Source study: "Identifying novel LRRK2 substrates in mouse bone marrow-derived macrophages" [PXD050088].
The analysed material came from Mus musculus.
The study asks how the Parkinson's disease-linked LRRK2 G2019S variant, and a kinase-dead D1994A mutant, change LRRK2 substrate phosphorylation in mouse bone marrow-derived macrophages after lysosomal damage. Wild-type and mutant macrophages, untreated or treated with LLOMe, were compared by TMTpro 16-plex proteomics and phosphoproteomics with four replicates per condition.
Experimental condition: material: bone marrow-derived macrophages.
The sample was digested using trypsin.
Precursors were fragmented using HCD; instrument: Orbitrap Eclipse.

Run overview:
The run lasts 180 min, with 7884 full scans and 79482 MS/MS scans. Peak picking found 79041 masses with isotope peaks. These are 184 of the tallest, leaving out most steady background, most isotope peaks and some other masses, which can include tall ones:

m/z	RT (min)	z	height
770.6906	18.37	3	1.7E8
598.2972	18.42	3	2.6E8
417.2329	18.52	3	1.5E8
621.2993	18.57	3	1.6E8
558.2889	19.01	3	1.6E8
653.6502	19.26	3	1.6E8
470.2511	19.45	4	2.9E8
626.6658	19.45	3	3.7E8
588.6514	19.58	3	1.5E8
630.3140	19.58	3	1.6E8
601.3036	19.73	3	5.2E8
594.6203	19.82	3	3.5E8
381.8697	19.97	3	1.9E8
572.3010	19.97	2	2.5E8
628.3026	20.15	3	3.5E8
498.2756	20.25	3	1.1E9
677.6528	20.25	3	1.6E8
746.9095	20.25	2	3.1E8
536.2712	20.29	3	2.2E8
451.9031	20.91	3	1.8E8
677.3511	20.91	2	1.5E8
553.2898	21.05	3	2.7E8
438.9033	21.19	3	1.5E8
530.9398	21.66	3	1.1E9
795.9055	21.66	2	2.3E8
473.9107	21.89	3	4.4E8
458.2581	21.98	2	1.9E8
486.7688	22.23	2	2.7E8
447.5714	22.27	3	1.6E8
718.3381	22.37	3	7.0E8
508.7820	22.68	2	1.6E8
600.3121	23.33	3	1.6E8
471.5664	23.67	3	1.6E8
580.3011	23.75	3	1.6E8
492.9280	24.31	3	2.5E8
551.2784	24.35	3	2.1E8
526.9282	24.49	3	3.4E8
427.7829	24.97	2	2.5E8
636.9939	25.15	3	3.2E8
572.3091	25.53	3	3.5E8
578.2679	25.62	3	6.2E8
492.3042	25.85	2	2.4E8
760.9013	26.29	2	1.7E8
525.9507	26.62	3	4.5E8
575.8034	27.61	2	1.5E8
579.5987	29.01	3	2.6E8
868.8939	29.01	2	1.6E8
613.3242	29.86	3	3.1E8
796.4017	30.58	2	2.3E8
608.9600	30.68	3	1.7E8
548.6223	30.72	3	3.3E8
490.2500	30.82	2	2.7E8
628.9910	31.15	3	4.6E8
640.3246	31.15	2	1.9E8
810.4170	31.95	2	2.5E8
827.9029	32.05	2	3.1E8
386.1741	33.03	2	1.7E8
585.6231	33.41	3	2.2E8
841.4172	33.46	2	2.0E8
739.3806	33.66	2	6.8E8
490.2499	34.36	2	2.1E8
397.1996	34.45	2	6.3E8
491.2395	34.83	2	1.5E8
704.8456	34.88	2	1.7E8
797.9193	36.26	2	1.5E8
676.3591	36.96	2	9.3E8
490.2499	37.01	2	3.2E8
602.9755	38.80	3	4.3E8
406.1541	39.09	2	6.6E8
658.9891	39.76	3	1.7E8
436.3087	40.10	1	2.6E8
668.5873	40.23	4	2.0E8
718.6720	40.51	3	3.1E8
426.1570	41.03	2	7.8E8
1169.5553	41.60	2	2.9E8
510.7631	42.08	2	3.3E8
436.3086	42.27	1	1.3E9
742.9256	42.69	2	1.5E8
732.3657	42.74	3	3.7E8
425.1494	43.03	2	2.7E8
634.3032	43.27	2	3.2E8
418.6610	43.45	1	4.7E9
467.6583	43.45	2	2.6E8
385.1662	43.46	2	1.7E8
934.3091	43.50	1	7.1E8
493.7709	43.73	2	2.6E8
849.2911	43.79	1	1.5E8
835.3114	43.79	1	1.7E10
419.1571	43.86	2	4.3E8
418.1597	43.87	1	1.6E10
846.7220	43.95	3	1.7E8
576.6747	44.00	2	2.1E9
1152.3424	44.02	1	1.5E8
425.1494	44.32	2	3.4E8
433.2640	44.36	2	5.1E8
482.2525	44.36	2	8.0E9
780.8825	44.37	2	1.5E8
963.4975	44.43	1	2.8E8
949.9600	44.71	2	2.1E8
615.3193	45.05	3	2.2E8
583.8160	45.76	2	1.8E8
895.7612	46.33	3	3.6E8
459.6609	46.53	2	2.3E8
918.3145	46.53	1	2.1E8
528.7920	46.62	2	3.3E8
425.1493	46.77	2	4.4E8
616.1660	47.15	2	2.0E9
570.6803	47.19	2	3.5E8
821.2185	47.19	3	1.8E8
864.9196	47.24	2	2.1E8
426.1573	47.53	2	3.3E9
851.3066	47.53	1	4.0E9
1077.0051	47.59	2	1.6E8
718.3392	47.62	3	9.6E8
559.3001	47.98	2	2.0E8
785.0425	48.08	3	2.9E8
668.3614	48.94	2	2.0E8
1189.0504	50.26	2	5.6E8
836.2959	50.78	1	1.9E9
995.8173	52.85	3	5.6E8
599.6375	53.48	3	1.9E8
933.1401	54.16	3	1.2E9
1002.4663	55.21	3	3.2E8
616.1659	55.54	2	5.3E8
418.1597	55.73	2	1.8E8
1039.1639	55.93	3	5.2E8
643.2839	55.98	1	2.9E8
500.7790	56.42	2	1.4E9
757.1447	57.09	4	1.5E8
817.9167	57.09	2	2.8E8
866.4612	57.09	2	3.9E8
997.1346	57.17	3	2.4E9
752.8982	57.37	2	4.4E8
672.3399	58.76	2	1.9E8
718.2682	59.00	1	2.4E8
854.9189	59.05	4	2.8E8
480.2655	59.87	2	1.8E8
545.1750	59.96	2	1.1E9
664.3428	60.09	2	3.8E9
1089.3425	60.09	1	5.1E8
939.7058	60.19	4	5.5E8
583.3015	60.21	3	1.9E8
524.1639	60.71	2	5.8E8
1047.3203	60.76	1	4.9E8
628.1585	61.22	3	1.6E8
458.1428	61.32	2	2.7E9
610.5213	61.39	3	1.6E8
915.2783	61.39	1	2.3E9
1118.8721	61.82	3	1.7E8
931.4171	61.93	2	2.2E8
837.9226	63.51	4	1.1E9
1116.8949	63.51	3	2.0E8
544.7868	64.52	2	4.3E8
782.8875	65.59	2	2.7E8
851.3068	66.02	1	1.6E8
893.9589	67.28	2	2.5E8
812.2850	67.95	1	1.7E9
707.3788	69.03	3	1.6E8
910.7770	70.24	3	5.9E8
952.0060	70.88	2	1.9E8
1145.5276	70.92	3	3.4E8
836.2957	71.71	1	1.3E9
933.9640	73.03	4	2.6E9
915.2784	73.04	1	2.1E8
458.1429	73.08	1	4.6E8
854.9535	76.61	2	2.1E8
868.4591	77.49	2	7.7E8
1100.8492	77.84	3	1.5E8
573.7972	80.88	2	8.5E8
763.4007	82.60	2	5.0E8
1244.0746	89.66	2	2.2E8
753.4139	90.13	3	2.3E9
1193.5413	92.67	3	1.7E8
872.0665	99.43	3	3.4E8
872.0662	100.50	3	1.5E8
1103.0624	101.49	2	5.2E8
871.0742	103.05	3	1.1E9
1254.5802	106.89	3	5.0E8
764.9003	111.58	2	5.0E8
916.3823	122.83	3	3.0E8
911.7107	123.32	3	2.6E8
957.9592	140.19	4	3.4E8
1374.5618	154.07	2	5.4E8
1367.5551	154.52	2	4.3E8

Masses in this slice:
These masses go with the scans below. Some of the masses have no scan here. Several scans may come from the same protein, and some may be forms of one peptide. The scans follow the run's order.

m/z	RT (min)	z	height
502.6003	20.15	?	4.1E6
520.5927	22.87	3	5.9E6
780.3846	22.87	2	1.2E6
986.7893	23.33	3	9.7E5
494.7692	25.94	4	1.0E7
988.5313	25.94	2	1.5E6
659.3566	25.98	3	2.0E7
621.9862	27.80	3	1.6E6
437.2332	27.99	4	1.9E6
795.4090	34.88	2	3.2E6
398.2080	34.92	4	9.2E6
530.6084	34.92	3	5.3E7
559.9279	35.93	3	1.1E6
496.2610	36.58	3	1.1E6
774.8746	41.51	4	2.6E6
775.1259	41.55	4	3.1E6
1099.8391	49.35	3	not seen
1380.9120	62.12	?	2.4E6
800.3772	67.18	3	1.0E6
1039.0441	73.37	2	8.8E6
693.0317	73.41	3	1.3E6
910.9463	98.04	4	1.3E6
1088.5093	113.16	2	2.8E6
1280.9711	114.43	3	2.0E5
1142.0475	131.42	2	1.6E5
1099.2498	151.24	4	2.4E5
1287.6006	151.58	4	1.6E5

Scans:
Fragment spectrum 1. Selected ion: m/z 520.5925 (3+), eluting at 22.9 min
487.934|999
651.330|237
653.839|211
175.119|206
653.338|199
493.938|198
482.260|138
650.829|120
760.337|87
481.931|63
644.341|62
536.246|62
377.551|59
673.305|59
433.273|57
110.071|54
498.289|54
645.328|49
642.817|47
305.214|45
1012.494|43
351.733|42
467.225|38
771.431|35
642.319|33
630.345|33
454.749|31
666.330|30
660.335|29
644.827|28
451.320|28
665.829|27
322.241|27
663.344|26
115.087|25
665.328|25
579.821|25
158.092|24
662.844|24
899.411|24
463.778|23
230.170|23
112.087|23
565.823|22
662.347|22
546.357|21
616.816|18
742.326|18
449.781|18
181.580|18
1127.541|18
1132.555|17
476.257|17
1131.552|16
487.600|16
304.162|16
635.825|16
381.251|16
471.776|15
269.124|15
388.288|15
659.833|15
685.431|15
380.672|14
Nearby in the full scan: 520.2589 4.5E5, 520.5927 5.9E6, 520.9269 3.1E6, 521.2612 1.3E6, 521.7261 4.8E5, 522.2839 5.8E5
First choice: (tmtpro)-QLRSHS(ph)YER 0.99
Protein: Serine/Arginine-related protein 53 (Rsrc1, Q9DBU6)
Ion assignments: 487.93 -> parent-H3PO4 3+ | 175.12 -> y1 | 760.34 -> y6-H3PO4 | 644.34 -> b8-H3PO4 2+ | 536.25 -> y4-H3PO4 | 673.31 -> y5-H3PO4 | 433.27 -> b1 | 110.07 -> imm H | 498.29 -> b6-H3PO4 2+ | 305.21 -> tag ion | 351.73 -> b3 2+ | 467.23 -> y3 | 579.82 -> b7-H3PO4 2+ | 158.09 -> y1-NH3 | 463.78 -> b5 2+ | 112.09 -> imm R-NH3 | 546.36 -> b2 | 304.16 -> y2 | 685.43 -> b3-NH3 | 380.67 -> y6-H3PO4 2+

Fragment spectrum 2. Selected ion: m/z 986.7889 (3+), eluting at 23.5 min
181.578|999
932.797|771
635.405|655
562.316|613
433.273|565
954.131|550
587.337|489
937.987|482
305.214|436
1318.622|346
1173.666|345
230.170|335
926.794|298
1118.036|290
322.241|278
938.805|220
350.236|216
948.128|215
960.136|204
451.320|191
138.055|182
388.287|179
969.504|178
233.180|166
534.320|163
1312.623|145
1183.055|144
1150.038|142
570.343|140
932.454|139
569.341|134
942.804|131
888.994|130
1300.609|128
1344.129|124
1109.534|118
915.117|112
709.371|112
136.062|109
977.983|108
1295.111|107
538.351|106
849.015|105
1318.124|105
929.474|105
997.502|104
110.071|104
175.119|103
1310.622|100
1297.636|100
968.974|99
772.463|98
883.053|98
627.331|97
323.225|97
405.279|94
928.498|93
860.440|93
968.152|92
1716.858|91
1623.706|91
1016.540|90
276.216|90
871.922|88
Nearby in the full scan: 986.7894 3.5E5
First choice: (tmtpro)-QEPGGSHM(ox)S(ph)ETEDTGRSHPSK(tmtpro) 0.65; alternatively (tmtpro)-QEPGGSHM(ox)SET(ph)EDTGRSHPSK(tmtpro) 0.35
The peaks do not settle the modification site.
Protein: G patch domain-containing protein 8 (Gpatch8, A2A6A1)
Ion assignments, assuming the first: 635.41 -> y3 | 562.32 -> b2 | 433.27 -> b1 | 954.13 -> parent-H3PO4 3+ | 587.34 -> y8 2+ | 305.21 -> tag ion | 1173.67 -> y8 | 451.32 -> y1 | 969.50 -> a7 | 534.32 -> a2 | 1150.04 -> y19-H3PO4 2+ | 709.37 -> y10 2+ | 538.35 -> y2 | 997.50 -> b7 | 110.07 -> imm H | 772.46 -> y4 | 405.28 -> a1 | 860.44 -> b6 | 1716.86 -> y13-H3PO4

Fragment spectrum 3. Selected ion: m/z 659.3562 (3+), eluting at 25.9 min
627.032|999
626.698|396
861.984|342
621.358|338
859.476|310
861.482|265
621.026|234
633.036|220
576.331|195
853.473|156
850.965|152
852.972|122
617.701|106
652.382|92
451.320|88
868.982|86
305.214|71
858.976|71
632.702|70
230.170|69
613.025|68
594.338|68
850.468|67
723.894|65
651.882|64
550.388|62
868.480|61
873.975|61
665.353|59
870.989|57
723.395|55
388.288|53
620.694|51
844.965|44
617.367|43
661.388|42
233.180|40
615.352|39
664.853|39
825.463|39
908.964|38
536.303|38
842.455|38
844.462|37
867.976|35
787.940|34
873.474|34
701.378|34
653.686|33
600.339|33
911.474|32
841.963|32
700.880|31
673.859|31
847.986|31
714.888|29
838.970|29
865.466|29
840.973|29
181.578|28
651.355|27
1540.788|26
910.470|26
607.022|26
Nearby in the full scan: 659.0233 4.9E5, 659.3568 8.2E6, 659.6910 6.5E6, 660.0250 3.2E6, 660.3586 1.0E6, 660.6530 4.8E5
First choice: (tmtpro)-GVDRRNS(ph)QEVK(tmtpro) 0.99
Protein: Apolipoprotein B receptor (Apobr, Q8VBT6)
Ion assignments: 626.70 -> parent-H3PO4 3+ | 576.33 -> b3 | 652.38 -> y8-H3PO4 2+ 13C | 451.32 -> y1 | 305.21 -> tag ion | 651.88 -> y8-H3PO4 2+ | 550.39 -> y2 | 665.35 -> b9-H3PO4 2+ 13C | 664.85 -> b9-H3PO4 2+ | 536.30 -> b7-H3PO4 2+ | 701.38 -> y8 2+ 13C | 653.69 -> parent-NH3 3+ | 600.34 -> b8-H3PO4 2+ | 700.88 -> y8 2+

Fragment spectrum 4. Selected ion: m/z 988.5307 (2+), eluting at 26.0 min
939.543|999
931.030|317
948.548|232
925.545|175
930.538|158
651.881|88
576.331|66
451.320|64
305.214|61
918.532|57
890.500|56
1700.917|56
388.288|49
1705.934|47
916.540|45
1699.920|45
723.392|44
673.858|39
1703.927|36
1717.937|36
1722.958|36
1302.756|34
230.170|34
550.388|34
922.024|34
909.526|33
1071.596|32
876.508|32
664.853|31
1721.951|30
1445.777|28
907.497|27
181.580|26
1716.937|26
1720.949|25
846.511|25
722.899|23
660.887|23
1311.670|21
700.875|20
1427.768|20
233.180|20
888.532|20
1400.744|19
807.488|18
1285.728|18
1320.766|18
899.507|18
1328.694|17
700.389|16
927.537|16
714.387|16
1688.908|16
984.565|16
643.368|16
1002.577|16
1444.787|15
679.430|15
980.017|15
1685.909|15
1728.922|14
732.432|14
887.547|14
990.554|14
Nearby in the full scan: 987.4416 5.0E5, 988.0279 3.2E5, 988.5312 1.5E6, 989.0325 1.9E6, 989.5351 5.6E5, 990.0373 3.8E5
The same neutral mass as scan 3, in a different charge state and at about the same time. Shared peaks include scan 3's b3, y1, y2 and y8 2+.
First choice: (tmtpro)-GVDRRNS(ph)QEVK(tmtpro) 0.99
Protein: Apolipoprotein B receptor (Apobr, Q8VBT6)
Ion assignments: 939.54 -> parent-H3PO4 2+ | 651.88 -> y8-H3PO4 2+ | 576.33 -> b3 | 451.32 -> y1 | 305.21 -> tag ion | 1302.76 -> y8-H3PO4 | 550.39 -> y2 | 1071.60 -> b7-H3PO4 | 876.51 -> y5-H3PO4 | 664.85 -> b9-H3PO4 2+ | 700.88 -> y8 2+ | 1427.77 -> b10-H3PO4 | 888.53 -> b5 | 1400.74 -> y8 | 807.49 -> y4 | 1328.69 -> b9-H3PO4 | 714.39 -> b10-H3PO4 2+ | 984.57 -> b6-H2O | 1002.58 -> b6 | 679.43 -> y3 | 980.02 -> parent-NH3 2+ | 732.43 -> b4 | 990.55 -> y6-H3PO4

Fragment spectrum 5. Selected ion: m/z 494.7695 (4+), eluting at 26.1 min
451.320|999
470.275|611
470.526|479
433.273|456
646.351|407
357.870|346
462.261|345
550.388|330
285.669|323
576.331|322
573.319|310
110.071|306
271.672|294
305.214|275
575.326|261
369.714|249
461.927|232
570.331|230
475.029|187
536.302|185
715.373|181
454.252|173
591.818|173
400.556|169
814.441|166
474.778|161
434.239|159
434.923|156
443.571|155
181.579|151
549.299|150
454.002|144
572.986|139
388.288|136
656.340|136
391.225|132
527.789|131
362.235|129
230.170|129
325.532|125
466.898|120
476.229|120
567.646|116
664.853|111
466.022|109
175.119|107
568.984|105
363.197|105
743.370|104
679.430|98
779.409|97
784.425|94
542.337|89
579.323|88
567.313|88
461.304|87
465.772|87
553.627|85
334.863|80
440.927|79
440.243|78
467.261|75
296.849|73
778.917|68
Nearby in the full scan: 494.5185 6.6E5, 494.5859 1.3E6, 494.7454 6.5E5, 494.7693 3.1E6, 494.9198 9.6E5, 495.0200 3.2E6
Same neutral mass as scan 4, at another charge and at about the same time. Shared peaks include scan 4's b3, y1, y2 and y3.
First choice: (tmtpro)-GVDRRNS(ph)QEVK(tmtpro) 0.99
Protein: Apolipoprotein B receptor (Apobr, Q8VBT6)
Ion assignments: 451.32 -> y1 | 470.28 -> parent-H3PO4 4+ | 470.53 -> parent-H3PO4 4+ 13C | 550.39 -> y2 | 576.33 -> b3 | 305.21 -> tag ion | 536.30 -> b7-H3PO4 2+ | 362.24 -> b1 | 476.23 -> b9 3+ | 664.85 -> b9-H3PO4 2+ | 679.43 -> y3 | 461.30 -> b2 | 334.86 -> b6 3+ | 296.85 -> b5 3+

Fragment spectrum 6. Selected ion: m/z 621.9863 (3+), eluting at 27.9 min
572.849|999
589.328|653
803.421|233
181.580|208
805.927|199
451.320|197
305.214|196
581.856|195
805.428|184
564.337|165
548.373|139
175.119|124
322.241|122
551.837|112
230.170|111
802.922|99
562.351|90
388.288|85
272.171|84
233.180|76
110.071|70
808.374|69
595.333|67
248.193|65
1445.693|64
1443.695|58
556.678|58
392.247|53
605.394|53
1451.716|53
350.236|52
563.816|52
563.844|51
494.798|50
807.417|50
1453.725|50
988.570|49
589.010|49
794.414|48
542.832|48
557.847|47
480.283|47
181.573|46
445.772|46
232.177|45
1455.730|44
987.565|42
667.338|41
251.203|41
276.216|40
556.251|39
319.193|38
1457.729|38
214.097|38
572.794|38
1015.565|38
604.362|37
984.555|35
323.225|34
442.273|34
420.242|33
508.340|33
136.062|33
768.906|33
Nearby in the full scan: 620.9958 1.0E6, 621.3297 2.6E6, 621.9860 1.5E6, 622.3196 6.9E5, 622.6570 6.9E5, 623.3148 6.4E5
First choice: (tmtpro)-SSAAADS(ph)ERGPK(tmtpro) 0.99
Protein: G patch domain-containing protein 8 (Gpatch8, A2A6A1)
Ion assignments: 589.33 -> parent-H3PO4 3+ | 451.32 -> y1 | 305.21 -> tag ion | 548.37 -> y2 | 392.25 -> b1 | 605.39 -> y3 | 807.42 -> b6 | 480.28 -> y6-H3PO4 2+ | 445.77 -> y5 2+

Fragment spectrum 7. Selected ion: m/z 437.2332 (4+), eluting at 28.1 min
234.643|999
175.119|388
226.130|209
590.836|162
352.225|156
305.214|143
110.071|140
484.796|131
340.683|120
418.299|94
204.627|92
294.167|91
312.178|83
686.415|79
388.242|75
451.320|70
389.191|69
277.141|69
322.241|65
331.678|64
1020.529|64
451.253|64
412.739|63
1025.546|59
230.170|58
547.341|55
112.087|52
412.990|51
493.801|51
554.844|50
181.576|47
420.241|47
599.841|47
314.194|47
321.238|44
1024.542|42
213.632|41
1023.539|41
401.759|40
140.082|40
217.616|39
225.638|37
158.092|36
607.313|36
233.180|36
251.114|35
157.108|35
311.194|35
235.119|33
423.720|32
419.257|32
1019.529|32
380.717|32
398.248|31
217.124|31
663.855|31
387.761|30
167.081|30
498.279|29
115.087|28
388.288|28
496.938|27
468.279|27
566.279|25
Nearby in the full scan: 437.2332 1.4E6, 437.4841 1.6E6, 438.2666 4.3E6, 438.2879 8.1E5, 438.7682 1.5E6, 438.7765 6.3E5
First choice: (tmtpro)-LERVPS(ph)PDHRR 0.99
Protein: Pre-mRNA-splicing factor 38A (Prpf38a, Q4FK66)
Ion assignments: 234.64 -> y3 2+ | 175.12 -> y1 | 226.13 -> y3-NH3 2+ | 590.84 -> b8-H3PO4 2+ | 352.23 -> b3 2+ | 305.21 -> tag ion | 110.07 -> imm H | 484.80 -> b6-H3PO4 2+ | 340.68 -> y5 2+ | 418.30 -> b1 | 294.17 -> internal HR | 686.42 -> b3-NH3 | 331.68 -> y5-H2O 2+ | 451.25 -> y3-NH3 | 412.74 -> parent-H3PO4 4+ | 547.34 -> b2 | 112.09 -> imm R-NH3 | 412.99 -> parent-H3PO4 4+ 13C | 314.19 -> y2-NH3 | 401.76 -> b4 2+ | 158.09 -> y1-NH3 | 157.11 -> y1-H2O | 423.72 -> y7-H3PO4 2+ | 468.28 -> y3 | 566.28 -> y4-NH3

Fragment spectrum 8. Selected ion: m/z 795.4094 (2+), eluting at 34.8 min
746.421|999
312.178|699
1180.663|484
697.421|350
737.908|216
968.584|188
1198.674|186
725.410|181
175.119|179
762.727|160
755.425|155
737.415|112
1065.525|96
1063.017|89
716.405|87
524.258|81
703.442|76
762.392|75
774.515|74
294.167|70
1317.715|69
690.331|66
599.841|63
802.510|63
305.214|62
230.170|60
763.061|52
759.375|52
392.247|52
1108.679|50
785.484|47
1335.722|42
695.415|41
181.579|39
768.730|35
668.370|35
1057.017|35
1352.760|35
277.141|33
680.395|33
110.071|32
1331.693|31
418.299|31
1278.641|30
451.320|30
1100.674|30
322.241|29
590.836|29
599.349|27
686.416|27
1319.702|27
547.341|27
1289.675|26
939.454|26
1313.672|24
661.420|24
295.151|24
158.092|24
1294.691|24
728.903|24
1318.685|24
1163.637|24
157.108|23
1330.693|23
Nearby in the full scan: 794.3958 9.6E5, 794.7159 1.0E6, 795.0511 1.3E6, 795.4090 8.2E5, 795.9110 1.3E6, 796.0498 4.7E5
Relative to scan 7, the neutral mass is about 156.10 Da lighter. Shared peaks include scan 7's b1, b2 and y1. Shifted by that mass: scan 7's y3 to 312.18 (y2 here).
First choice: (tmtpro)-LERVPS(ph)PDHR 0.99
Protein: Pre-mRNA-splicing factor 38A (Prpf38a, Q4FK66)
Ion assignments: 746.42 -> parent-H3PO4 2+ | 312.18 -> y2 | 1180.66 -> b8-H3PO4 | 968.58 -> b6-H3PO4 | 175.12 -> y1 | 524.26 -> y4 | 703.44 -> b3 | 774.52 -> a4 | 294.17 -> y2-H2O | 1317.72 -> b9-H3PO4 | 690.33 -> y6-H3PO4 | 802.51 -> b4 | 305.21 -> tag ion | 785.48 -> b4-NH3 | 110.07 -> imm H | 418.30 -> b1 | 1278.64 -> b8 | 590.84 -> b8-H3PO4 2+ | 686.42 -> b3-NH3 | 547.34 -> b2 | 295.15 -> y2-NH3 | 158.09 -> y1-NH3 | 157.11 -> y1-H2O

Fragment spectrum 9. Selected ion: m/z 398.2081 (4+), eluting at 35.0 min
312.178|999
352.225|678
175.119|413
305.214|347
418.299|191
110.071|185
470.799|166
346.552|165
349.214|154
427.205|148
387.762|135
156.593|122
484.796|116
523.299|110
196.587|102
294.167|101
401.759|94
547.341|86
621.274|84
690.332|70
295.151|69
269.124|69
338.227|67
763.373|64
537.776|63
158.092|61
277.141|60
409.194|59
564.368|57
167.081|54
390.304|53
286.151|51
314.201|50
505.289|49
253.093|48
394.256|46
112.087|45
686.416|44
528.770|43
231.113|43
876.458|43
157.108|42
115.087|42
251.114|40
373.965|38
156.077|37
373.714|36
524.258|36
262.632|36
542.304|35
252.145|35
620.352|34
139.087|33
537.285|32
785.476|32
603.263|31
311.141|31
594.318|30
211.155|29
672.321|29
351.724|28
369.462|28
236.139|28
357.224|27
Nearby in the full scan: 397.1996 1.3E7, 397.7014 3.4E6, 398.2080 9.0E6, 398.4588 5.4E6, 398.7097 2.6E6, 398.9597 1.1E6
The same neutral mass as scan 8, in a different charge state and at about the same time. Shared peaks include scan 8's b1, b2, y1, y2 and y4.
First choice: (tmtpro)-LERVPS(ph)PDHR 0.99
Protein: Pre-mRNA-splicing factor 38A (Prpf38a, Q4FK66)
Ion assignments: 312.18 -> y2 | 352.23 -> b3 2+ | 175.12 -> y1 | 305.21 -> tag ion | 418.30 -> b1 | 110.07 -> imm H | 427.21 -> y3 | 156.59 -> y2 2+ | 484.80 -> b6-H3PO4 2+ | 294.17 -> y2-H2O | 401.76 -> b4 2+ | 547.34 -> b2 | 690.33 -> y6-H3PO4 | 295.15 -> y2-NH3 | 537.78 -> y9-H3PO4 2+ | 158.09 -> y1-NH3 | 409.19 -> y3-H2O | 390.30 -> a1 | 286.15 -> internal ER | 253.09 -> internal DH | 112.09 -> imm R-NH3 | 686.42 -> b3-NH3 | 157.11 -> y1-H2O | 373.97 -> parent-H3PO4 4+ 13C | 373.71 -> parent-H3PO4 4+ | 524.26 -> y4 | 262.63 -> y4 2+

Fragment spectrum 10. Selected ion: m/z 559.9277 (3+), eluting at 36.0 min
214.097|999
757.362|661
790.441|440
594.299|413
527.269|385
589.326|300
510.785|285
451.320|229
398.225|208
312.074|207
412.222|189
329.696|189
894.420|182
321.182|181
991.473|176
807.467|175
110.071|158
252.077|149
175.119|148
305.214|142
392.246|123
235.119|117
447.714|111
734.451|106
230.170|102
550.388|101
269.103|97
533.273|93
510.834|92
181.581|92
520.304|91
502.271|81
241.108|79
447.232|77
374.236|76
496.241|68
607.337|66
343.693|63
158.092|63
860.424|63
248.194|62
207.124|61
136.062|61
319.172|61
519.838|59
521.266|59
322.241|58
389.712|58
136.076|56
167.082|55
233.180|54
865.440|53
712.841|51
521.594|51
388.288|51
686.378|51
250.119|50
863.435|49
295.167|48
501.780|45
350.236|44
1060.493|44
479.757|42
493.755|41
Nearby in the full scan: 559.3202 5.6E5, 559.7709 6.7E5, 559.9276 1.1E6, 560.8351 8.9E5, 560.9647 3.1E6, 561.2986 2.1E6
First choice: (tmtpro)-SQS(ph)PHYFQSGR 0.99
Protein: G patch domain-containing protein 8 (Gpatch8, A2A6A1)
Ion assignments: 757.36 -> y6 | 594.30 -> y5 | 527.27 -> parent-H3PO4 3+ | 589.33 -> b3-H3PO4 | 412.22 -> b5-H3PO4 2+ | 894.42 -> y7 | 991.47 -> y8 | 110.07 -> imm H | 175.12 -> y1 | 305.21 -> tag ion | 392.25 -> b1 | 447.71 -> y7 2+ | 520.30 -> b2 | 447.23 -> y4 | 496.24 -> y8 2+ | 158.09 -> y1-NH3 | 319.17 -> y3 | 136.08 -> imm Y | 686.38 -> b4-H3PO4 | 1060.49 -> y9-H3PO4 | 493.76 -> b6-H3PO4 2+

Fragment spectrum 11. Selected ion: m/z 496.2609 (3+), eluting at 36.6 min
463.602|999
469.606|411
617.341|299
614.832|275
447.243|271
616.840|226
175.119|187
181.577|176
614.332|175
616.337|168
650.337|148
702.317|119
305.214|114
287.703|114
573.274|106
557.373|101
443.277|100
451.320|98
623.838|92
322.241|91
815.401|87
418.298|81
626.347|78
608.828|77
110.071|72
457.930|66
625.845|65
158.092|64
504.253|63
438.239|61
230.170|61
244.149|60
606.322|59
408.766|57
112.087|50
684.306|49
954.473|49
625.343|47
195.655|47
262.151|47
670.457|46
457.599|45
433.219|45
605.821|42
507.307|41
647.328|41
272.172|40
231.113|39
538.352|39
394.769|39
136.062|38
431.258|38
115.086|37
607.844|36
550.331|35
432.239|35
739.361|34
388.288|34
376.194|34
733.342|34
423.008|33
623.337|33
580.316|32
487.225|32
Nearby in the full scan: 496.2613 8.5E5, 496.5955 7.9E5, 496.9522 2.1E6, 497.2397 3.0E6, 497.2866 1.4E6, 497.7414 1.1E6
First choice: (tmtpro)-IRIES(ph)QNSR 0.99
Protein: Mediator of DNA damage checkpoint protein 1 (Mdc1, E9QK89)
Ion assignments: 463.60 -> parent-H3PO4 3+ | 175.12 -> y1 | 702.32 -> y6-H3PO4 | 305.21 -> tag ion | 287.70 -> b2 2+ | 573.27 -> y5-H3PO4 | 557.37 -> b2-NH3 | 443.28 -> b5-H3PO4 2+ | 815.40 -> y7-H3PO4 | 418.30 -> b1 | 158.09 -> y1-NH3 | 504.25 -> y4 | 408.77 -> b4 2+ | 112.09 -> imm R-NH3 | 262.15 -> y2 | 670.46 -> b3-NH3 | 507.31 -> b6-H3PO4 2+ | 607.84 -> b8-H3PO4 2+ | 376.19 -> y3 | 487.23 -> y4-NH3

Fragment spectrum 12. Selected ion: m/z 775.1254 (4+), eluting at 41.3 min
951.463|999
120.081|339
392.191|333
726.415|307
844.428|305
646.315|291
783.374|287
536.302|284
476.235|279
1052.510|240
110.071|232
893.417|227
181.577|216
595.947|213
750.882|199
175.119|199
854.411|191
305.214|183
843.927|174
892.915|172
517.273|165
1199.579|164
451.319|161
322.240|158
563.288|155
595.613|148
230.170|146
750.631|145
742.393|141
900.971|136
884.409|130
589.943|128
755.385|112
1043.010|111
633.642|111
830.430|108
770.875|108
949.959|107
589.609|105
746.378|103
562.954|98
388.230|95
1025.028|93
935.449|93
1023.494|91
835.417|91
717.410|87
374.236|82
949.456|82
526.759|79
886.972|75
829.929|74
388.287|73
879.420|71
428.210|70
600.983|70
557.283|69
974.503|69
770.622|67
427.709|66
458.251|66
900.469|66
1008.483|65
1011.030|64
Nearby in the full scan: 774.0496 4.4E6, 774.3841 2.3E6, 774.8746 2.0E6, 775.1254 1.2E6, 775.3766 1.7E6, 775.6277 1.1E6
First choice: (tmtpro)-RNSSPRS(ph)PTNSSEIFTPAHEENVR via the M+1 peak 0.50; alternatively (tmtpro)-RNSS(ph)PRSPTNSSEIFTPAHEENVR via the M+1 peak 0.25; alternatively (tmtpro)-RNS(ph)SPRSPTNSSEIFTPAHEENVR via the M+1 peak 0.05
The peaks do not settle the modification site.
Protein: Mapk-regulated corepressor-interacting protein 1 (Mcrip1, Q3UGS4)
Ion assignments, assuming the first: 951.46 -> y8 | 120.08 -> imm F | 392.19 -> y6 2+ | 844.43 -> b13-H3PO4 2+ 13C | 646.32 -> y5 | 783.37 -> y6 | 536.30 -> b7-H3PO4 2+ | 476.24 -> y8 2+ | 1052.51 -> y9 | 110.07 -> imm H | 893.42 -> b13 2+ 13C | 595.95 -> b13 3+ 13C | 175.12 -> y1 | 854.41 -> y7 | 305.21 -> tag ion | 843.93 -> b13-H3PO4 2+ | 892.92 -> b13 2+ | 517.27 -> y4 | 1199.58 -> y10 | 595.61 -> b13 3+ | 900.97 -> b14-H3PO4 2+ 13C | 884.41 -> b13-NH3 2+ | 770.88 -> parent-NH3 4+ 13C | 949.96 -> b14 2+ 13C | 388.23 -> y3 | 949.46 -> b14 2+ | 526.76 -> y9 2+ | 428.21 -> y7 2+ 13C | 770.62 -> parent-NH3 4+ | 427.71 -> y7 2+ | 900.47 -> b14-H3PO4 2+

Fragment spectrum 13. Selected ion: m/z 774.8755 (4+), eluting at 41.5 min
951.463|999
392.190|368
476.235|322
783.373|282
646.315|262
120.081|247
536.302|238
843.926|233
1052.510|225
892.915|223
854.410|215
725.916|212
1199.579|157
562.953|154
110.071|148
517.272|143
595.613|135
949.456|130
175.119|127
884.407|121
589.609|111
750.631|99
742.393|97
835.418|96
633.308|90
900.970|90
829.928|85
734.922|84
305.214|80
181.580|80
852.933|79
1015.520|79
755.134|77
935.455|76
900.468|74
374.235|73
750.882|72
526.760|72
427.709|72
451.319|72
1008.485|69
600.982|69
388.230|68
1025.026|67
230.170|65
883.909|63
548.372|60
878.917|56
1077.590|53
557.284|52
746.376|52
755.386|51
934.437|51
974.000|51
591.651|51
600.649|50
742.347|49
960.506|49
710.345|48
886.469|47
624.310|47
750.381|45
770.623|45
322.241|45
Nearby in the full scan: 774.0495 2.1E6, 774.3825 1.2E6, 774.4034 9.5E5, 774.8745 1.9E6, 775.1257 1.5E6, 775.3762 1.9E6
First choice: (tmtpro)-RNSSPRS(ph)PTNSSEIFTPAHEENVR 0.45; alternatively (tmtpro)-RNSS(ph)PRSPTNSSEIFTPAHEENVR 0.30; alternatively (tmtpro)-RNS(ph)SPRSPTNSSEIFTPAHEENVR 0.10
The peaks do not settle the modification site.
Protein: Mapk-regulated corepressor-interacting protein 1 (Mcrip1, Q3UGS4)
Ion assignments, assuming the first: 951.46 -> y8 | 392.19 -> y6 2+ | 476.24 -> y8 2+ | 783.37 -> y6 | 646.32 -> y5 | 120.08 -> imm F | 536.30 -> b7-H3PO4 2+ | 843.93 -> b13-H3PO4 2+ | 1052.51 -> y9 | 892.92 -> b13 2+ | 854.41 -> y7 | 1199.58 -> y10 | 110.07 -> imm H | 517.27 -> y4 | 595.61 -> b13 3+ | 949.46 -> b14 2+ | 175.12 -> y1 | 884.41 -> b13-NH3 2+ | 750.63 -> parent-H3PO4 4+ 13C | 633.31 -> b14 3+ | 900.97 -> b14-H3PO4 2+ 13C | 305.21 -> tag ion | 900.47 -> b14-H3PO4 2+ | 750.88 -> parent-H3PO4 4+ 13C2 | 526.76 -> y9 2+ | 427.71 -> y7 2+ | 388.23 -> y3 | 883.91 -> b13-H2O 2+ | 934.44 -> y8-NH3 | 974.00 -> b15-H3PO4 2+ | 750.38 -> parent-H3PO4 4+ | 770.62 -> parent-NH3 4+

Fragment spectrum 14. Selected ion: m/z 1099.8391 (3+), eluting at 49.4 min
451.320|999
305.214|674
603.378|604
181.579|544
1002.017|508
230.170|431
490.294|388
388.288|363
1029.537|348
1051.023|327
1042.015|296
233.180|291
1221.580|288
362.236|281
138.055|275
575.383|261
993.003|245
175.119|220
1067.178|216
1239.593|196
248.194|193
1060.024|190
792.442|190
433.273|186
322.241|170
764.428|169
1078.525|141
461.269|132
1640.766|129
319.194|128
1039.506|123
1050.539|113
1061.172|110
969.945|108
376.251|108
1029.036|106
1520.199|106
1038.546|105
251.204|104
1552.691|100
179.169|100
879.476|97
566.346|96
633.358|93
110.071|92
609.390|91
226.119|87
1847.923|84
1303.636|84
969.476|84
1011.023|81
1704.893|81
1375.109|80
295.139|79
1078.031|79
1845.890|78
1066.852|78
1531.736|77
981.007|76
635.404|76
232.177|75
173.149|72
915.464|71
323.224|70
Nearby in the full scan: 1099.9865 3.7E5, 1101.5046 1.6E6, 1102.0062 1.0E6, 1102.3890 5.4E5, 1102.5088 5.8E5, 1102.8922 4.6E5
First choice: (tmtpro)-GAGLPS(ph)QNSNTGTGRGSESDC(cam)SPEDK(tmtpro) via the M+1 peak 0.65; alternatively (tmtpro)-GAGLPSQNS(ph)NTGTGRGSESDC(cam)SPEDK(tmtpro) via the M+1 peak 0.10; alternatively (tmtpro)-GAGLPSQNSNTGTGRGSES(ph)DC(cam)SPEDK(tmtpro) via the M+1 peak 0.05
The peaks do not settle the modification site.
Protein: G patch domain-containing protein 8 (Gpatch8, A2A6A1), if the peptide is right
Ion assignments, assuming the first: 451.32 -> y1 | 305.21 -> tag ion | 603.38 -> b4 | 490.29 -> b3 | 362.24 -> b1 | 575.38 -> a4 | 1067.18 -> parent-H3PO4 3+ 13C | 792.44 -> y4 | 433.27 -> b2 | 1039.51 -> y6 | 1552.69 -> b13-NH3 | 879.48 -> y5 | 566.35 -> y2 | 1066.85 -> parent-H3PO4 3+

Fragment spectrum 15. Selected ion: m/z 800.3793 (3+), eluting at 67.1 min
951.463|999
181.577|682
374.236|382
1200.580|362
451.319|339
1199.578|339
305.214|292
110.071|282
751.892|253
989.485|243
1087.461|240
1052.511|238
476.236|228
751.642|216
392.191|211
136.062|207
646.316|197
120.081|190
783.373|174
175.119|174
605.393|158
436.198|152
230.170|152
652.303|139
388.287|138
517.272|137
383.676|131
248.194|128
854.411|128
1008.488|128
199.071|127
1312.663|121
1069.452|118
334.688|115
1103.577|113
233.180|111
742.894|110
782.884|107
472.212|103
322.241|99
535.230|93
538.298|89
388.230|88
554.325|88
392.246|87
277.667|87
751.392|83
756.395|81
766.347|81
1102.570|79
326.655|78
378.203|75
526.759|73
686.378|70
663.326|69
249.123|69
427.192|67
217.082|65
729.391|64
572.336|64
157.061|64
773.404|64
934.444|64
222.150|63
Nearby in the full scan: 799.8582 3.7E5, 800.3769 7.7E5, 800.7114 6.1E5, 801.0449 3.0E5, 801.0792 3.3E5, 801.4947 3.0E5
First choice: (tmtpro)-S(ph)PTNSSEIFTPAHEENVR 0.99
Protein: Mapk-regulated corepressor-interacting protein 1 (Mcrip1, Q3UGS4)
Ion assignments: 951.46 -> y8 | 1200.58 -> y10 13C | 1199.58 -> y10 | 305.21 -> tag ion | 110.07 -> imm H | 989.49 -> b7-H3PO4 | 1087.46 -> b7 | 1052.51 -> y9 | 476.24 -> y8 2+ | 392.19 -> y6 2+ | 646.32 -> y5 | 120.08 -> imm F | 783.37 -> y6 | 175.12 -> y1 | 652.30 -> b3-H2O | 517.27 -> y4 | 383.68 -> y6-NH3 2+ | 854.41 -> y7 | 199.07 -> internal SE-H2O | 1312.66 -> y11 | 1069.45 -> b7-H2O | 472.21 -> b1 | 388.23 -> y3 | 766.35 -> b4-H2O | 1102.57 -> b8-H3PO4 | 526.76 -> y9 2+ | 686.38 -> b4-H3PO4 | 249.12 -> internal FT | 217.08 -> internal SE | 572.34 -> b3-H3PO4 | 773.40 -> b5-H3PO4 | 934.44 -> y8-NH3

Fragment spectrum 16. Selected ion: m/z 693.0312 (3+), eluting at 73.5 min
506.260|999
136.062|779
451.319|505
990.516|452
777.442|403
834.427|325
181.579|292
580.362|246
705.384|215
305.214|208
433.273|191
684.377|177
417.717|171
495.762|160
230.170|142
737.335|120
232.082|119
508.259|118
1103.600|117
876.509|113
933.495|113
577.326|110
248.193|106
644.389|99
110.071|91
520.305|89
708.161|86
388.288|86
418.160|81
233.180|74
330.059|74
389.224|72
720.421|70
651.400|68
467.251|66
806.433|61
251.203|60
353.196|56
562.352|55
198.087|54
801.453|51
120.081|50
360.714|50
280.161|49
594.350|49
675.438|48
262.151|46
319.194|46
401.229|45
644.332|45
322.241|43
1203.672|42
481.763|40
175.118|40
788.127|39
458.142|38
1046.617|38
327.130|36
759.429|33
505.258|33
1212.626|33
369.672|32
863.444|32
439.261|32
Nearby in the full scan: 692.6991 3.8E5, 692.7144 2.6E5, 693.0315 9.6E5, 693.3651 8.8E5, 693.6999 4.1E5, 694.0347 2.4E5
First choice: (tmtpro)-QSGQEVGLVGS(ph)AEK(tmtpro) 0.99
Protein: Apolipoprotein B receptor (Apobr, Q8VBT6)
Ion assignments: 451.32 -> y1 | 990.52 -> b7 | 777.44 -> y5-H3PO4 | 834.43 -> b5 | 580.36 -> y2 | 705.38 -> b4 | 305.21 -> tag ion | 433.27 -> b1 | 1103.60 -> b8 | 876.51 -> y6-H3PO4 | 933.50 -> b6 | 577.33 -> b3 | 520.31 -> b2 | 389.22 -> y5-H3PO4 2+ | 720.42 -> y4-H3PO4 | 651.40 -> y3 | 806.43 -> a5 | 562.35 -> y2-H2O | 360.71 -> y4-H3PO4 2+ | 1046.62 -> y8-H3PO4

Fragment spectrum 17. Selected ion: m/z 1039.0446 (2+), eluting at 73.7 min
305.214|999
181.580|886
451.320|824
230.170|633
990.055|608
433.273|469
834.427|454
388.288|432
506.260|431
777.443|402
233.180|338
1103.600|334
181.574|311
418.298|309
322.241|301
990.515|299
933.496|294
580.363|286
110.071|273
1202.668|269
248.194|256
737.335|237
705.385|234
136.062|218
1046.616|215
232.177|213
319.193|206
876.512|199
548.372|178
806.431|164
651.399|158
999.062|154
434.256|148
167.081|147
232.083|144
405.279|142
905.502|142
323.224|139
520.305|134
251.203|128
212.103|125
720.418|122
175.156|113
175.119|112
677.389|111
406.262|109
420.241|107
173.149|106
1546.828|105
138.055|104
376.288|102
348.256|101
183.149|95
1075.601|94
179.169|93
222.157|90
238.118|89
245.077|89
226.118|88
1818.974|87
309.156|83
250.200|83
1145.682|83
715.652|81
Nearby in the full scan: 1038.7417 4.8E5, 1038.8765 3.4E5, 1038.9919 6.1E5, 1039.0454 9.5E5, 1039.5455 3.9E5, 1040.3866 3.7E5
Same neutral mass as scan 16, at another charge and at about the same time. The peaks in common include scan 16's b4, b5, b6, b7, b8, y1, y2 and y3.
First choice: (tmtpro)-QSGQEVGLVGS(ph)AEK(tmtpro) 0.99
Protein: Apolipoprotein B receptor (Apobr, Q8VBT6)
Ion assignments: 305.21 -> tag ion | 451.32 -> y1 | 990.06 -> parent-H3PO4 2+ | 433.27 -> b1 | 834.43 -> b5 | 777.44 -> y5-H3PO4 | 1103.60 -> b8 | 990.52 -> b7 | 933.50 -> b6 | 580.36 -> y2 | 1202.67 -> b9 | 705.39 -> b4 | 1046.62 -> y8-H3PO4 | 876.51 -> y6-H3PO4 | 806.43 -> a5 | 651.40 -> y3 | 405.28 -> a1 | 905.50 -> a6 | 520.31 -> b2 | 720.42 -> y4-H3PO4 | 677.39 -> a4 | 1546.83 -> y13-H3PO4 | 1075.60 -> a8 | 1145.68 -> y9-H3PO4

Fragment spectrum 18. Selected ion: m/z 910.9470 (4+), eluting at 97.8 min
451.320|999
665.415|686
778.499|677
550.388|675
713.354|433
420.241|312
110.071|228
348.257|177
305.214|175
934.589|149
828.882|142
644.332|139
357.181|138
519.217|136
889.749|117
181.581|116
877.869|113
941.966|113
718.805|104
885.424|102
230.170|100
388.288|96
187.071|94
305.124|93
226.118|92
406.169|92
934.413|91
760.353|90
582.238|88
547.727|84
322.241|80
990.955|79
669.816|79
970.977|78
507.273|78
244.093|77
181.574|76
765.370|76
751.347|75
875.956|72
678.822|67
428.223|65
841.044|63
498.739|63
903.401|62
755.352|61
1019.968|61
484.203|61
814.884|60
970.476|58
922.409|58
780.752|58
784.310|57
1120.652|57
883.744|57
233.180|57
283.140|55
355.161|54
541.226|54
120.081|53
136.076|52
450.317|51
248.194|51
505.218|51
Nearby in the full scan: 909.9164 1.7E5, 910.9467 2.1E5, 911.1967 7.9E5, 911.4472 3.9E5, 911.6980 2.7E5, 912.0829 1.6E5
First choice: (tmtpro)-DSHS(ph)PEGSTATYHLLGPQEEGEGVLDVK(tmtpro) 0.99
Protein: Peroxisomal membrane protein PEX14 (Pex14, Q9R0A0)
Ion assignments: 451.32 -> y1 | 665.42 -> y3 | 778.50 -> y4 | 550.39 -> y2 | 713.35 -> b4-H3PO4 | 420.24 -> b1 | 110.07 -> imm H | 305.21 -> tag ion | 934.59 -> y6 | 828.88 -> b13-H3PO4 2+ | 644.33 -> b3 | 357.18 -> b4-H3PO4 2+ | 519.22 -> b6 2+ | 877.87 -> b13 2+ | 941.97 -> b15-H3PO4 2+ | 718.81 -> b11-H2O 2+ | 885.42 -> b14-H3PO4 2+ | 187.07 -> internal EG | 226.12 -> internal PQ | 406.17 -> b4 2+ | 934.41 -> b14 2+ | 760.35 -> b12-H3PO4 2+ | 582.24 -> b8-H2O 2+ | 547.73 -> b7 2+ | 990.96 -> b15 2+ | 970.98 -> b16-H3PO4 2+ 13C | 507.27 -> b2 | 244.09 -> internal GEG | 678.82 -> b11-H3PO4 2+ | 841.04 -> b20 3+ | 498.74 -> b7-H3PO4 2+ | 484.20 -> internal PQEE | 970.48 -> b16-H3PO4 2+ | 1120.65 -> y8 | 283.14 -> internal GPQ | 355.16 -> internal PQE | 541.23 -> internal PQEEG | 136.08 -> imm Y

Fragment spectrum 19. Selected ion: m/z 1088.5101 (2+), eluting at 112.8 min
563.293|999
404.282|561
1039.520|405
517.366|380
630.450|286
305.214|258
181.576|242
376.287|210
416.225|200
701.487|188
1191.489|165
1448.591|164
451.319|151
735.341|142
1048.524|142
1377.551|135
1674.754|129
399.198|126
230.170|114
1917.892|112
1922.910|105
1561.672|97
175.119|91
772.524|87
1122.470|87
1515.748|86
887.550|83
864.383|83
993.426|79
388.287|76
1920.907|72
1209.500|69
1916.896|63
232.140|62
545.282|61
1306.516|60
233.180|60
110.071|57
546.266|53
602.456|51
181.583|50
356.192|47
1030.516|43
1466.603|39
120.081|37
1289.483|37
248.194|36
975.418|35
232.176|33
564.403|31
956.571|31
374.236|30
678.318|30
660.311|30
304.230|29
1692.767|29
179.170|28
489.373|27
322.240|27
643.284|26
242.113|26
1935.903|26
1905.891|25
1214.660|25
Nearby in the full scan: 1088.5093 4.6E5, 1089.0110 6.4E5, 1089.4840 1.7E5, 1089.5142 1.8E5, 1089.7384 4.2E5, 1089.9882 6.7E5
First choice: (tmtpro)-VLLAADS(ph)EEEGDFPSGR 0.99
Protein: Mediator of DNA damage checkpoint protein 1 (Mdc1, E9QK89)
Ion assignments: 563.29 -> y5 | 404.28 -> b1 | 1039.52 -> parent-H3PO4 2+ | 517.37 -> b2 | 630.45 -> b3 | 305.21 -> tag ion | 376.29 -> a1 | 416.23 -> y4 | 701.49 -> b4 | 1191.49 -> y11-H3PO4 | 1448.59 -> y14-H3PO4 | 735.34 -> y7 | 1377.55 -> y13-H3PO4 | 1674.75 -> y16-H3PO4 | 399.20 -> y4-NH3 | 1561.67 -> y15-H3PO4 | 175.12 -> y1 | 772.52 -> b5 | 1122.47 -> y10 | 1515.75 -> b12-H3PO4 | 887.55 -> b6 | 864.38 -> y8 | 993.43 -> y9 | 232.14 -> y2 | 545.28 -> y5-H2O | 1306.52 -> y12-H3PO4 | 546.27 -> y5-NH3 | 602.46 -> a3 | 120.08 -> imm F | 975.42 -> y9-H2O | 956.57 -> b7-H3PO4 | 678.32 -> y6 | 660.31 -> y6-H2O | 489.37 -> a2 | 242.11 -> internal PSG | 1214.66 -> b9-H3PO4

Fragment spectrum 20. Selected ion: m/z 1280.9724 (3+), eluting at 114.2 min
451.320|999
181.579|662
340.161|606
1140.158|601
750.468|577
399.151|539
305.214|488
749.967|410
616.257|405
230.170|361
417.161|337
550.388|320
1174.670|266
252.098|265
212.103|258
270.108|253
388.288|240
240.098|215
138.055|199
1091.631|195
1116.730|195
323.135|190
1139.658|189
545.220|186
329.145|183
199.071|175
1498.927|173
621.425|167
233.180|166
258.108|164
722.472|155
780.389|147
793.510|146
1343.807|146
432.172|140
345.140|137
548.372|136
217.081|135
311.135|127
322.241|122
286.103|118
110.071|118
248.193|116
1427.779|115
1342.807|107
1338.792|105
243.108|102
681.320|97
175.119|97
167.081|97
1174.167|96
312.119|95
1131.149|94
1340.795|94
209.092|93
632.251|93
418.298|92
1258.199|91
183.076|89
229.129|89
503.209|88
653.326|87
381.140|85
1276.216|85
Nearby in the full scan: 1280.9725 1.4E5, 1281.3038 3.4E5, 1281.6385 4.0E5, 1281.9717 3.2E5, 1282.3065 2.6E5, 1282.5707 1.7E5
First choice: (ac)-ASSEQAEQPNQPSS(ph)PPGSENVVPREPLIATAVK(tmtpro) 0.85
Protein: Peroxisomal membrane protein PEX14 (Pex14, Q9R0A0)
Ion assignments: 451.32 -> y1 | 340.16 -> internal QPN | 750.47 -> y11 2+ 13C | 399.15 -> b4-H2O | 305.21 -> tag ion | 749.97 -> y11 2+ | 616.26 -> b6 | 417.16 -> b4 | 550.39 -> y2 | 270.11 -> b3-H2O | 1116.73 -> y8 | 1139.66 -> y19 2+ | 545.22 -> b5 | 329.15 -> internal EQA | 1498.93 -> y11 | 621.43 -> y3 | 722.47 -> y4 | 793.51 -> y5 | 432.17 -> internal SSEQ | 345.14 -> internal SEQ | 311.14 -> internal EQA-H2O | 1174.17 -> y20-H3PO4 2+ | 1131.15 -> y19-NH3 2+ | 183.08 -> b2-H2O

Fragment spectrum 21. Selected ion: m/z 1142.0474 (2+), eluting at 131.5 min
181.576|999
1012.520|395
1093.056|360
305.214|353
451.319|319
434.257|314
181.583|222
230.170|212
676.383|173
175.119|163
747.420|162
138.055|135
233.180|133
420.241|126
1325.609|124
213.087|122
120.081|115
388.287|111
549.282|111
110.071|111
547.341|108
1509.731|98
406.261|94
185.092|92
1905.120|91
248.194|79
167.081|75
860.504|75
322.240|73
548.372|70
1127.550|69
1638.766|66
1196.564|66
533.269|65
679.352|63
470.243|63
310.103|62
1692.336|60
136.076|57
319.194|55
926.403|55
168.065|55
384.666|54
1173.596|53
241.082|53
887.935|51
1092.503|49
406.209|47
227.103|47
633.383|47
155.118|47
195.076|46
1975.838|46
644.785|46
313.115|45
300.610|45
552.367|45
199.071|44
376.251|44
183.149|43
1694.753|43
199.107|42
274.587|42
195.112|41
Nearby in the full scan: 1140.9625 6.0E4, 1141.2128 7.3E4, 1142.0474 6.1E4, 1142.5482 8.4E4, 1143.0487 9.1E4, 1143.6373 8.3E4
First choice: (tmtpro)-EIEAIES(ph)DSFVQQTFR 0.99
Protein: Serine/Arginine-related protein 53 (Rsrc1, Q9DBU6)
Ion assignments: 1012.52 -> y8 | 1093.06 -> parent-H3PO4 2+ | 305.21 -> tag ion | 434.26 -> b1 | 676.38 -> b3 | 175.12 -> y1 | 747.42 -> b4 | 1325.61 -> y11-H3PO4 | 120.08 -> imm F | 547.34 -> b2 | 1509.73 -> y13-H3PO4 | 406.26 -> a1 | 860.50 -> b5 | 1127.55 -> y9 | 1638.77 -> y14-H3PO4 | 1196.56 -> y10-H3PO4 | 679.35 -> y5 | 1173.60 -> b8-H3PO4 | 406.21 -> y3-NH3

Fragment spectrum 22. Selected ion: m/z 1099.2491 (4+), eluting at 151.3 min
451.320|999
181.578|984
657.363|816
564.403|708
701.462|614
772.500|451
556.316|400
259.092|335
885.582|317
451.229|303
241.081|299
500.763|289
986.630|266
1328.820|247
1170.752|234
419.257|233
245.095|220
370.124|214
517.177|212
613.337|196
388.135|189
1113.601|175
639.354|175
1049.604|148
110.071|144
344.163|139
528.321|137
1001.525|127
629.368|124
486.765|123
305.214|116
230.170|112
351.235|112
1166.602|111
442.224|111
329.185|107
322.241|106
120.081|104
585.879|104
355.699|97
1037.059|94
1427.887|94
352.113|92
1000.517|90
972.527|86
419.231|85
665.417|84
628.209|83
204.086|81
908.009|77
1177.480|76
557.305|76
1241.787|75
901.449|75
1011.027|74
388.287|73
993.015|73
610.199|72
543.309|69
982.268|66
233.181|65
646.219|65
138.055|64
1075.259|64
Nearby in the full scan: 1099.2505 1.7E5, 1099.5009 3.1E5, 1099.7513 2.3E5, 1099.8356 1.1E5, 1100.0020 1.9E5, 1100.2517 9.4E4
First choice: (tmtpro)-NHTPM(ox)VINS(ph)DT(ph)DEEEEEEEEEVSAALTLAHLK(tmtpro) 0.99
Protein: Mediator of DNA damage checkpoint protein 1 (Mdc1, E9QK89)
Ion assignments: 451.32 -> y1 | 657.36 -> b3 | 564.40 -> y2 | 701.46 -> y3 | 772.50 -> y4 | 556.32 -> b2 | 259.09 -> internal EE | 885.58 -> y5 | 451.23 -> b5 2+ | 241.08 -> internal EE-H2O | 500.76 -> b6 2+ | 986.63 -> y6 | 1328.82 -> y10 | 1170.75 -> y8 | 419.26 -> b1 | 245.10 -> internal PM(ox) | 370.12 -> internal EEE-H2O | 517.18 -> internal EEEE | 388.14 -> internal EEE | 1113.60 -> b7 | 639.35 -> b3-H2O | 1049.60 -> b7-CH4SO | 110.07 -> imm H | 344.16 -> internal PM(ox)V | 528.32 -> a2 | 629.37 -> a3 | 305.21 -> tag ion | 351.24 -> y3 2+ | 442.22 -> b5-H2O 2+ | 329.19 -> b3 2+ | 585.88 -> y8 2+ | 1037.06 -> y16 2+ | 1427.89 -> y11 | 1000.52 -> b6 | 972.53 -> y15 2+ | 908.01 -> y14 2+ | 557.31 -> b7 2+ | 1241.79 -> y9 | 901.45 -> b5

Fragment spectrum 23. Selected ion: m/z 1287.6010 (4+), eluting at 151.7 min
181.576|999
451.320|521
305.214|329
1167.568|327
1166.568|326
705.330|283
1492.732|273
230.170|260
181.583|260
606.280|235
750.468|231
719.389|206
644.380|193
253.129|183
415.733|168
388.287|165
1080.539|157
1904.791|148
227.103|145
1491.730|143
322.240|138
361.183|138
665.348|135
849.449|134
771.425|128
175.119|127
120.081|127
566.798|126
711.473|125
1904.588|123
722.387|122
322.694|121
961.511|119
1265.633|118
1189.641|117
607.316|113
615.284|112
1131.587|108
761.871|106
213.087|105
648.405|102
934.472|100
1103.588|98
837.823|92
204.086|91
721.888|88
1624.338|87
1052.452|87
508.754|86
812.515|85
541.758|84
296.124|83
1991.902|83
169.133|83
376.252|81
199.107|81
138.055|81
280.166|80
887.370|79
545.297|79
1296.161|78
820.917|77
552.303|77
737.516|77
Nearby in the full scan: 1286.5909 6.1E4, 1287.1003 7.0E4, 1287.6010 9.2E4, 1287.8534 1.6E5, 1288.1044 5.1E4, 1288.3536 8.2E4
First choice: (tmtpro)-RNS(ph)WATEPTLVLDTEAK(tmtpro)DEPDWEDS(ph)PEVSTEELFVGER via the M+2 peak 0.75; alternatively (tmtpro)-RNS(ph)WATEPTLVLDT(ph)EAK(tmtpro)DEPDWEDSPEVSTEELFVGER via the M+2 peak 0.10
The peaks do not settle the modification site.
Protein: Apolipoprotein B receptor (Apobr, Q8VBT6)
Ion assignments, assuming the first: 305.21 -> tag ion | 1167.57 -> y10 13C | 1166.57 -> y10 | 705.33 -> b9-H2O 2+ | 1492.73 -> y13 13C | 606.28 -> b7-H2O 2+ | 644.38 -> b3-H3PO4 | 415.73 -> b4-H3PO4 2+ | 1491.73 -> y13 | 361.18 -> y3 | 665.35 -> b9-H3PO4 2+ | 849.45 -> y7 | 771.43 -> b11-H3PO4 2+ | 175.12 -> y1 | 120.08 -> imm F | 722.39 -> b10-H3PO4 2+ 13C | 322.69 -> b3-H3PO4 2+ | 1265.63 -> y11 | 607.32 -> y5 | 615.28 -> b7 2+ | 1131.59 -> b7-H3PO4 | 761.87 -> b10-H2O 2+ | 934.47 -> b13 2+ | 721.89 -> b10-H3PO4 2+ | 541.76 -> b6-H2O 2+ | 887.37 -> y15 2+

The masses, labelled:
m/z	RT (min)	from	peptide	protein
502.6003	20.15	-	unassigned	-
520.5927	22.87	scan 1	(tmtpro)-QLRSHS(ph)YER	Rsrc1
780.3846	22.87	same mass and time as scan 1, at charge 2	(tmtpro)-QLRSHS(ph)YER	Rsrc1
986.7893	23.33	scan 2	(tmtpro)-QEPGGSHM(ox)S(ph)ETEDTGRSHPSK(tmtpro) (site uncertain)	Gpatch8
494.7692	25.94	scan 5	(tmtpro)-GVDRRNS(ph)QEVK(tmtpro)	Apobr
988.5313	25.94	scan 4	(tmtpro)-GVDRRNS(ph)QEVK(tmtpro)	Apobr
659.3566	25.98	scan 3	(tmtpro)-GVDRRNS(ph)QEVK(tmtpro)	Apobr
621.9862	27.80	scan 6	(tmtpro)-SSAAADS(ph)ERGPK(tmtpro)	Gpatch8
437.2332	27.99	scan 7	(tmtpro)-LERVPS(ph)PDHRR	Prpf38a
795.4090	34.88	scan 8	(tmtpro)-LERVPS(ph)PDHR	Prpf38a
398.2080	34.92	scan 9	(tmtpro)-LERVPS(ph)PDHR	Prpf38a
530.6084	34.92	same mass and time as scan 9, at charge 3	(tmtpro)-LERVPS(ph)PDHR	Prpf38a
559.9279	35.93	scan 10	(tmtpro)-SQS(ph)PHYFQSGR	Gpatch8
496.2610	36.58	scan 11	(tmtpro)-IRIES(ph)QNSR	Mdc1
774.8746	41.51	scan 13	(tmtpro)-RNSSPRS(ph)PTNSSEIFTPAHEENVR (site uncertain)	Mcrip1
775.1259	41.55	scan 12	(tmtpro)-RNSSPRS(ph)PTNSSEIFTPAHEENVR via the M+1 peak (site uncertain)	Mcrip1
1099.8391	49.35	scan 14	(tmtpro)-GAGLPS(ph)QNSNTGTGRGSESDC(cam)SPEDK(tmtpro) via the M+1 peak (uncertain)	Gpatch8, if the peptide is right
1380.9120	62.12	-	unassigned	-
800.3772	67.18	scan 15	(tmtpro)-S(ph)PTNSSEIFTPAHEENVR	Mcrip1
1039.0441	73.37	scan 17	(tmtpro)-QSGQEVGLVGS(ph)AEK(tmtpro)	Apobr
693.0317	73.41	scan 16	(tmtpro)-QSGQEVGLVGS(ph)AEK(tmtpro)	Apobr
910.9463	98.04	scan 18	(tmtpro)-DSHS(ph)PEGSTATYHLLGPQEEGEGVLDVK(tmtpro)	Pex14
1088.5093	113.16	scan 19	(tmtpro)-VLLAADS(ph)EEEGDFPSGR	Mdc1
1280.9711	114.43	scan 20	(ac)-ASSEQAEQPNQPSS(ph)PPGSENVVPREPLIATAVK(tmtpro)	Pex14
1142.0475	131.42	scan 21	(tmtpro)-EIEAIES(ph)DSFVQQTFR	Rsrc1
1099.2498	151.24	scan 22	(tmtpro)-NHTPM(ox)VINS(ph)DT(ph)DEEEEEEEEEVSAALTLAHLK(tmtpro)	Mdc1
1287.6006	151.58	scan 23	(tmtpro)-RNS(ph)WATEPTLVLDTEAK(tmtpro)DEPDWEDS(ph)PEVSTEELFVGER via the M+2 peak (site uncertain)	Apobr

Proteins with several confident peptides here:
- Scans 1 and 21: 2 peptides of Serine/Arginine-related protein 53 (Rsrc1, Q9DBU6). These scans cover residues 56-64 and 231-246 of its 334 residues.
- Scans 2, 6 and 10: 3 peptides of G patch domain-containing protein 8 (Gpatch8, A2A6A1). These scans cover residues 640-660, 716-727 and 1037-1047 of its 1505 residues. Scan 14 may belong here too.
- Scans 3, 4, 5, 16, 17 and 23: 3 peptides of Apolipoprotein B receptor (Apobr, Q8VBT6). These scans cover residues 396-433, 514-524 and 689-702 of its 942 residues.
- Scans 7, 8 and 9: 2 peptides of Pre-mRNA-splicing factor 38A (Prpf38a, Q4FK66). These scans cover residues 204-214 of its 312 residues.
- Scans 11, 19 and 22: 3 peptides of Mediator of DNA damage checkpoint protein 1 (Mdc1, E9QK89). These scans cover residues 153-178 and 377-408 of its 1708 residues.
- Scans 12, 13 and 15: 2 peptides of Mapk-regulated corepressor-interacting protein 1 (Mcrip1, Q3UGS4). These scans cover residues 15-38 of its 97 residues.
- Scans 18 and 20: 2 peptides of Peroxisomal membrane protein PEX14 (Pex14, Q9R0A0). These scans cover residues 2-34 and 279-306 of its 376 residues.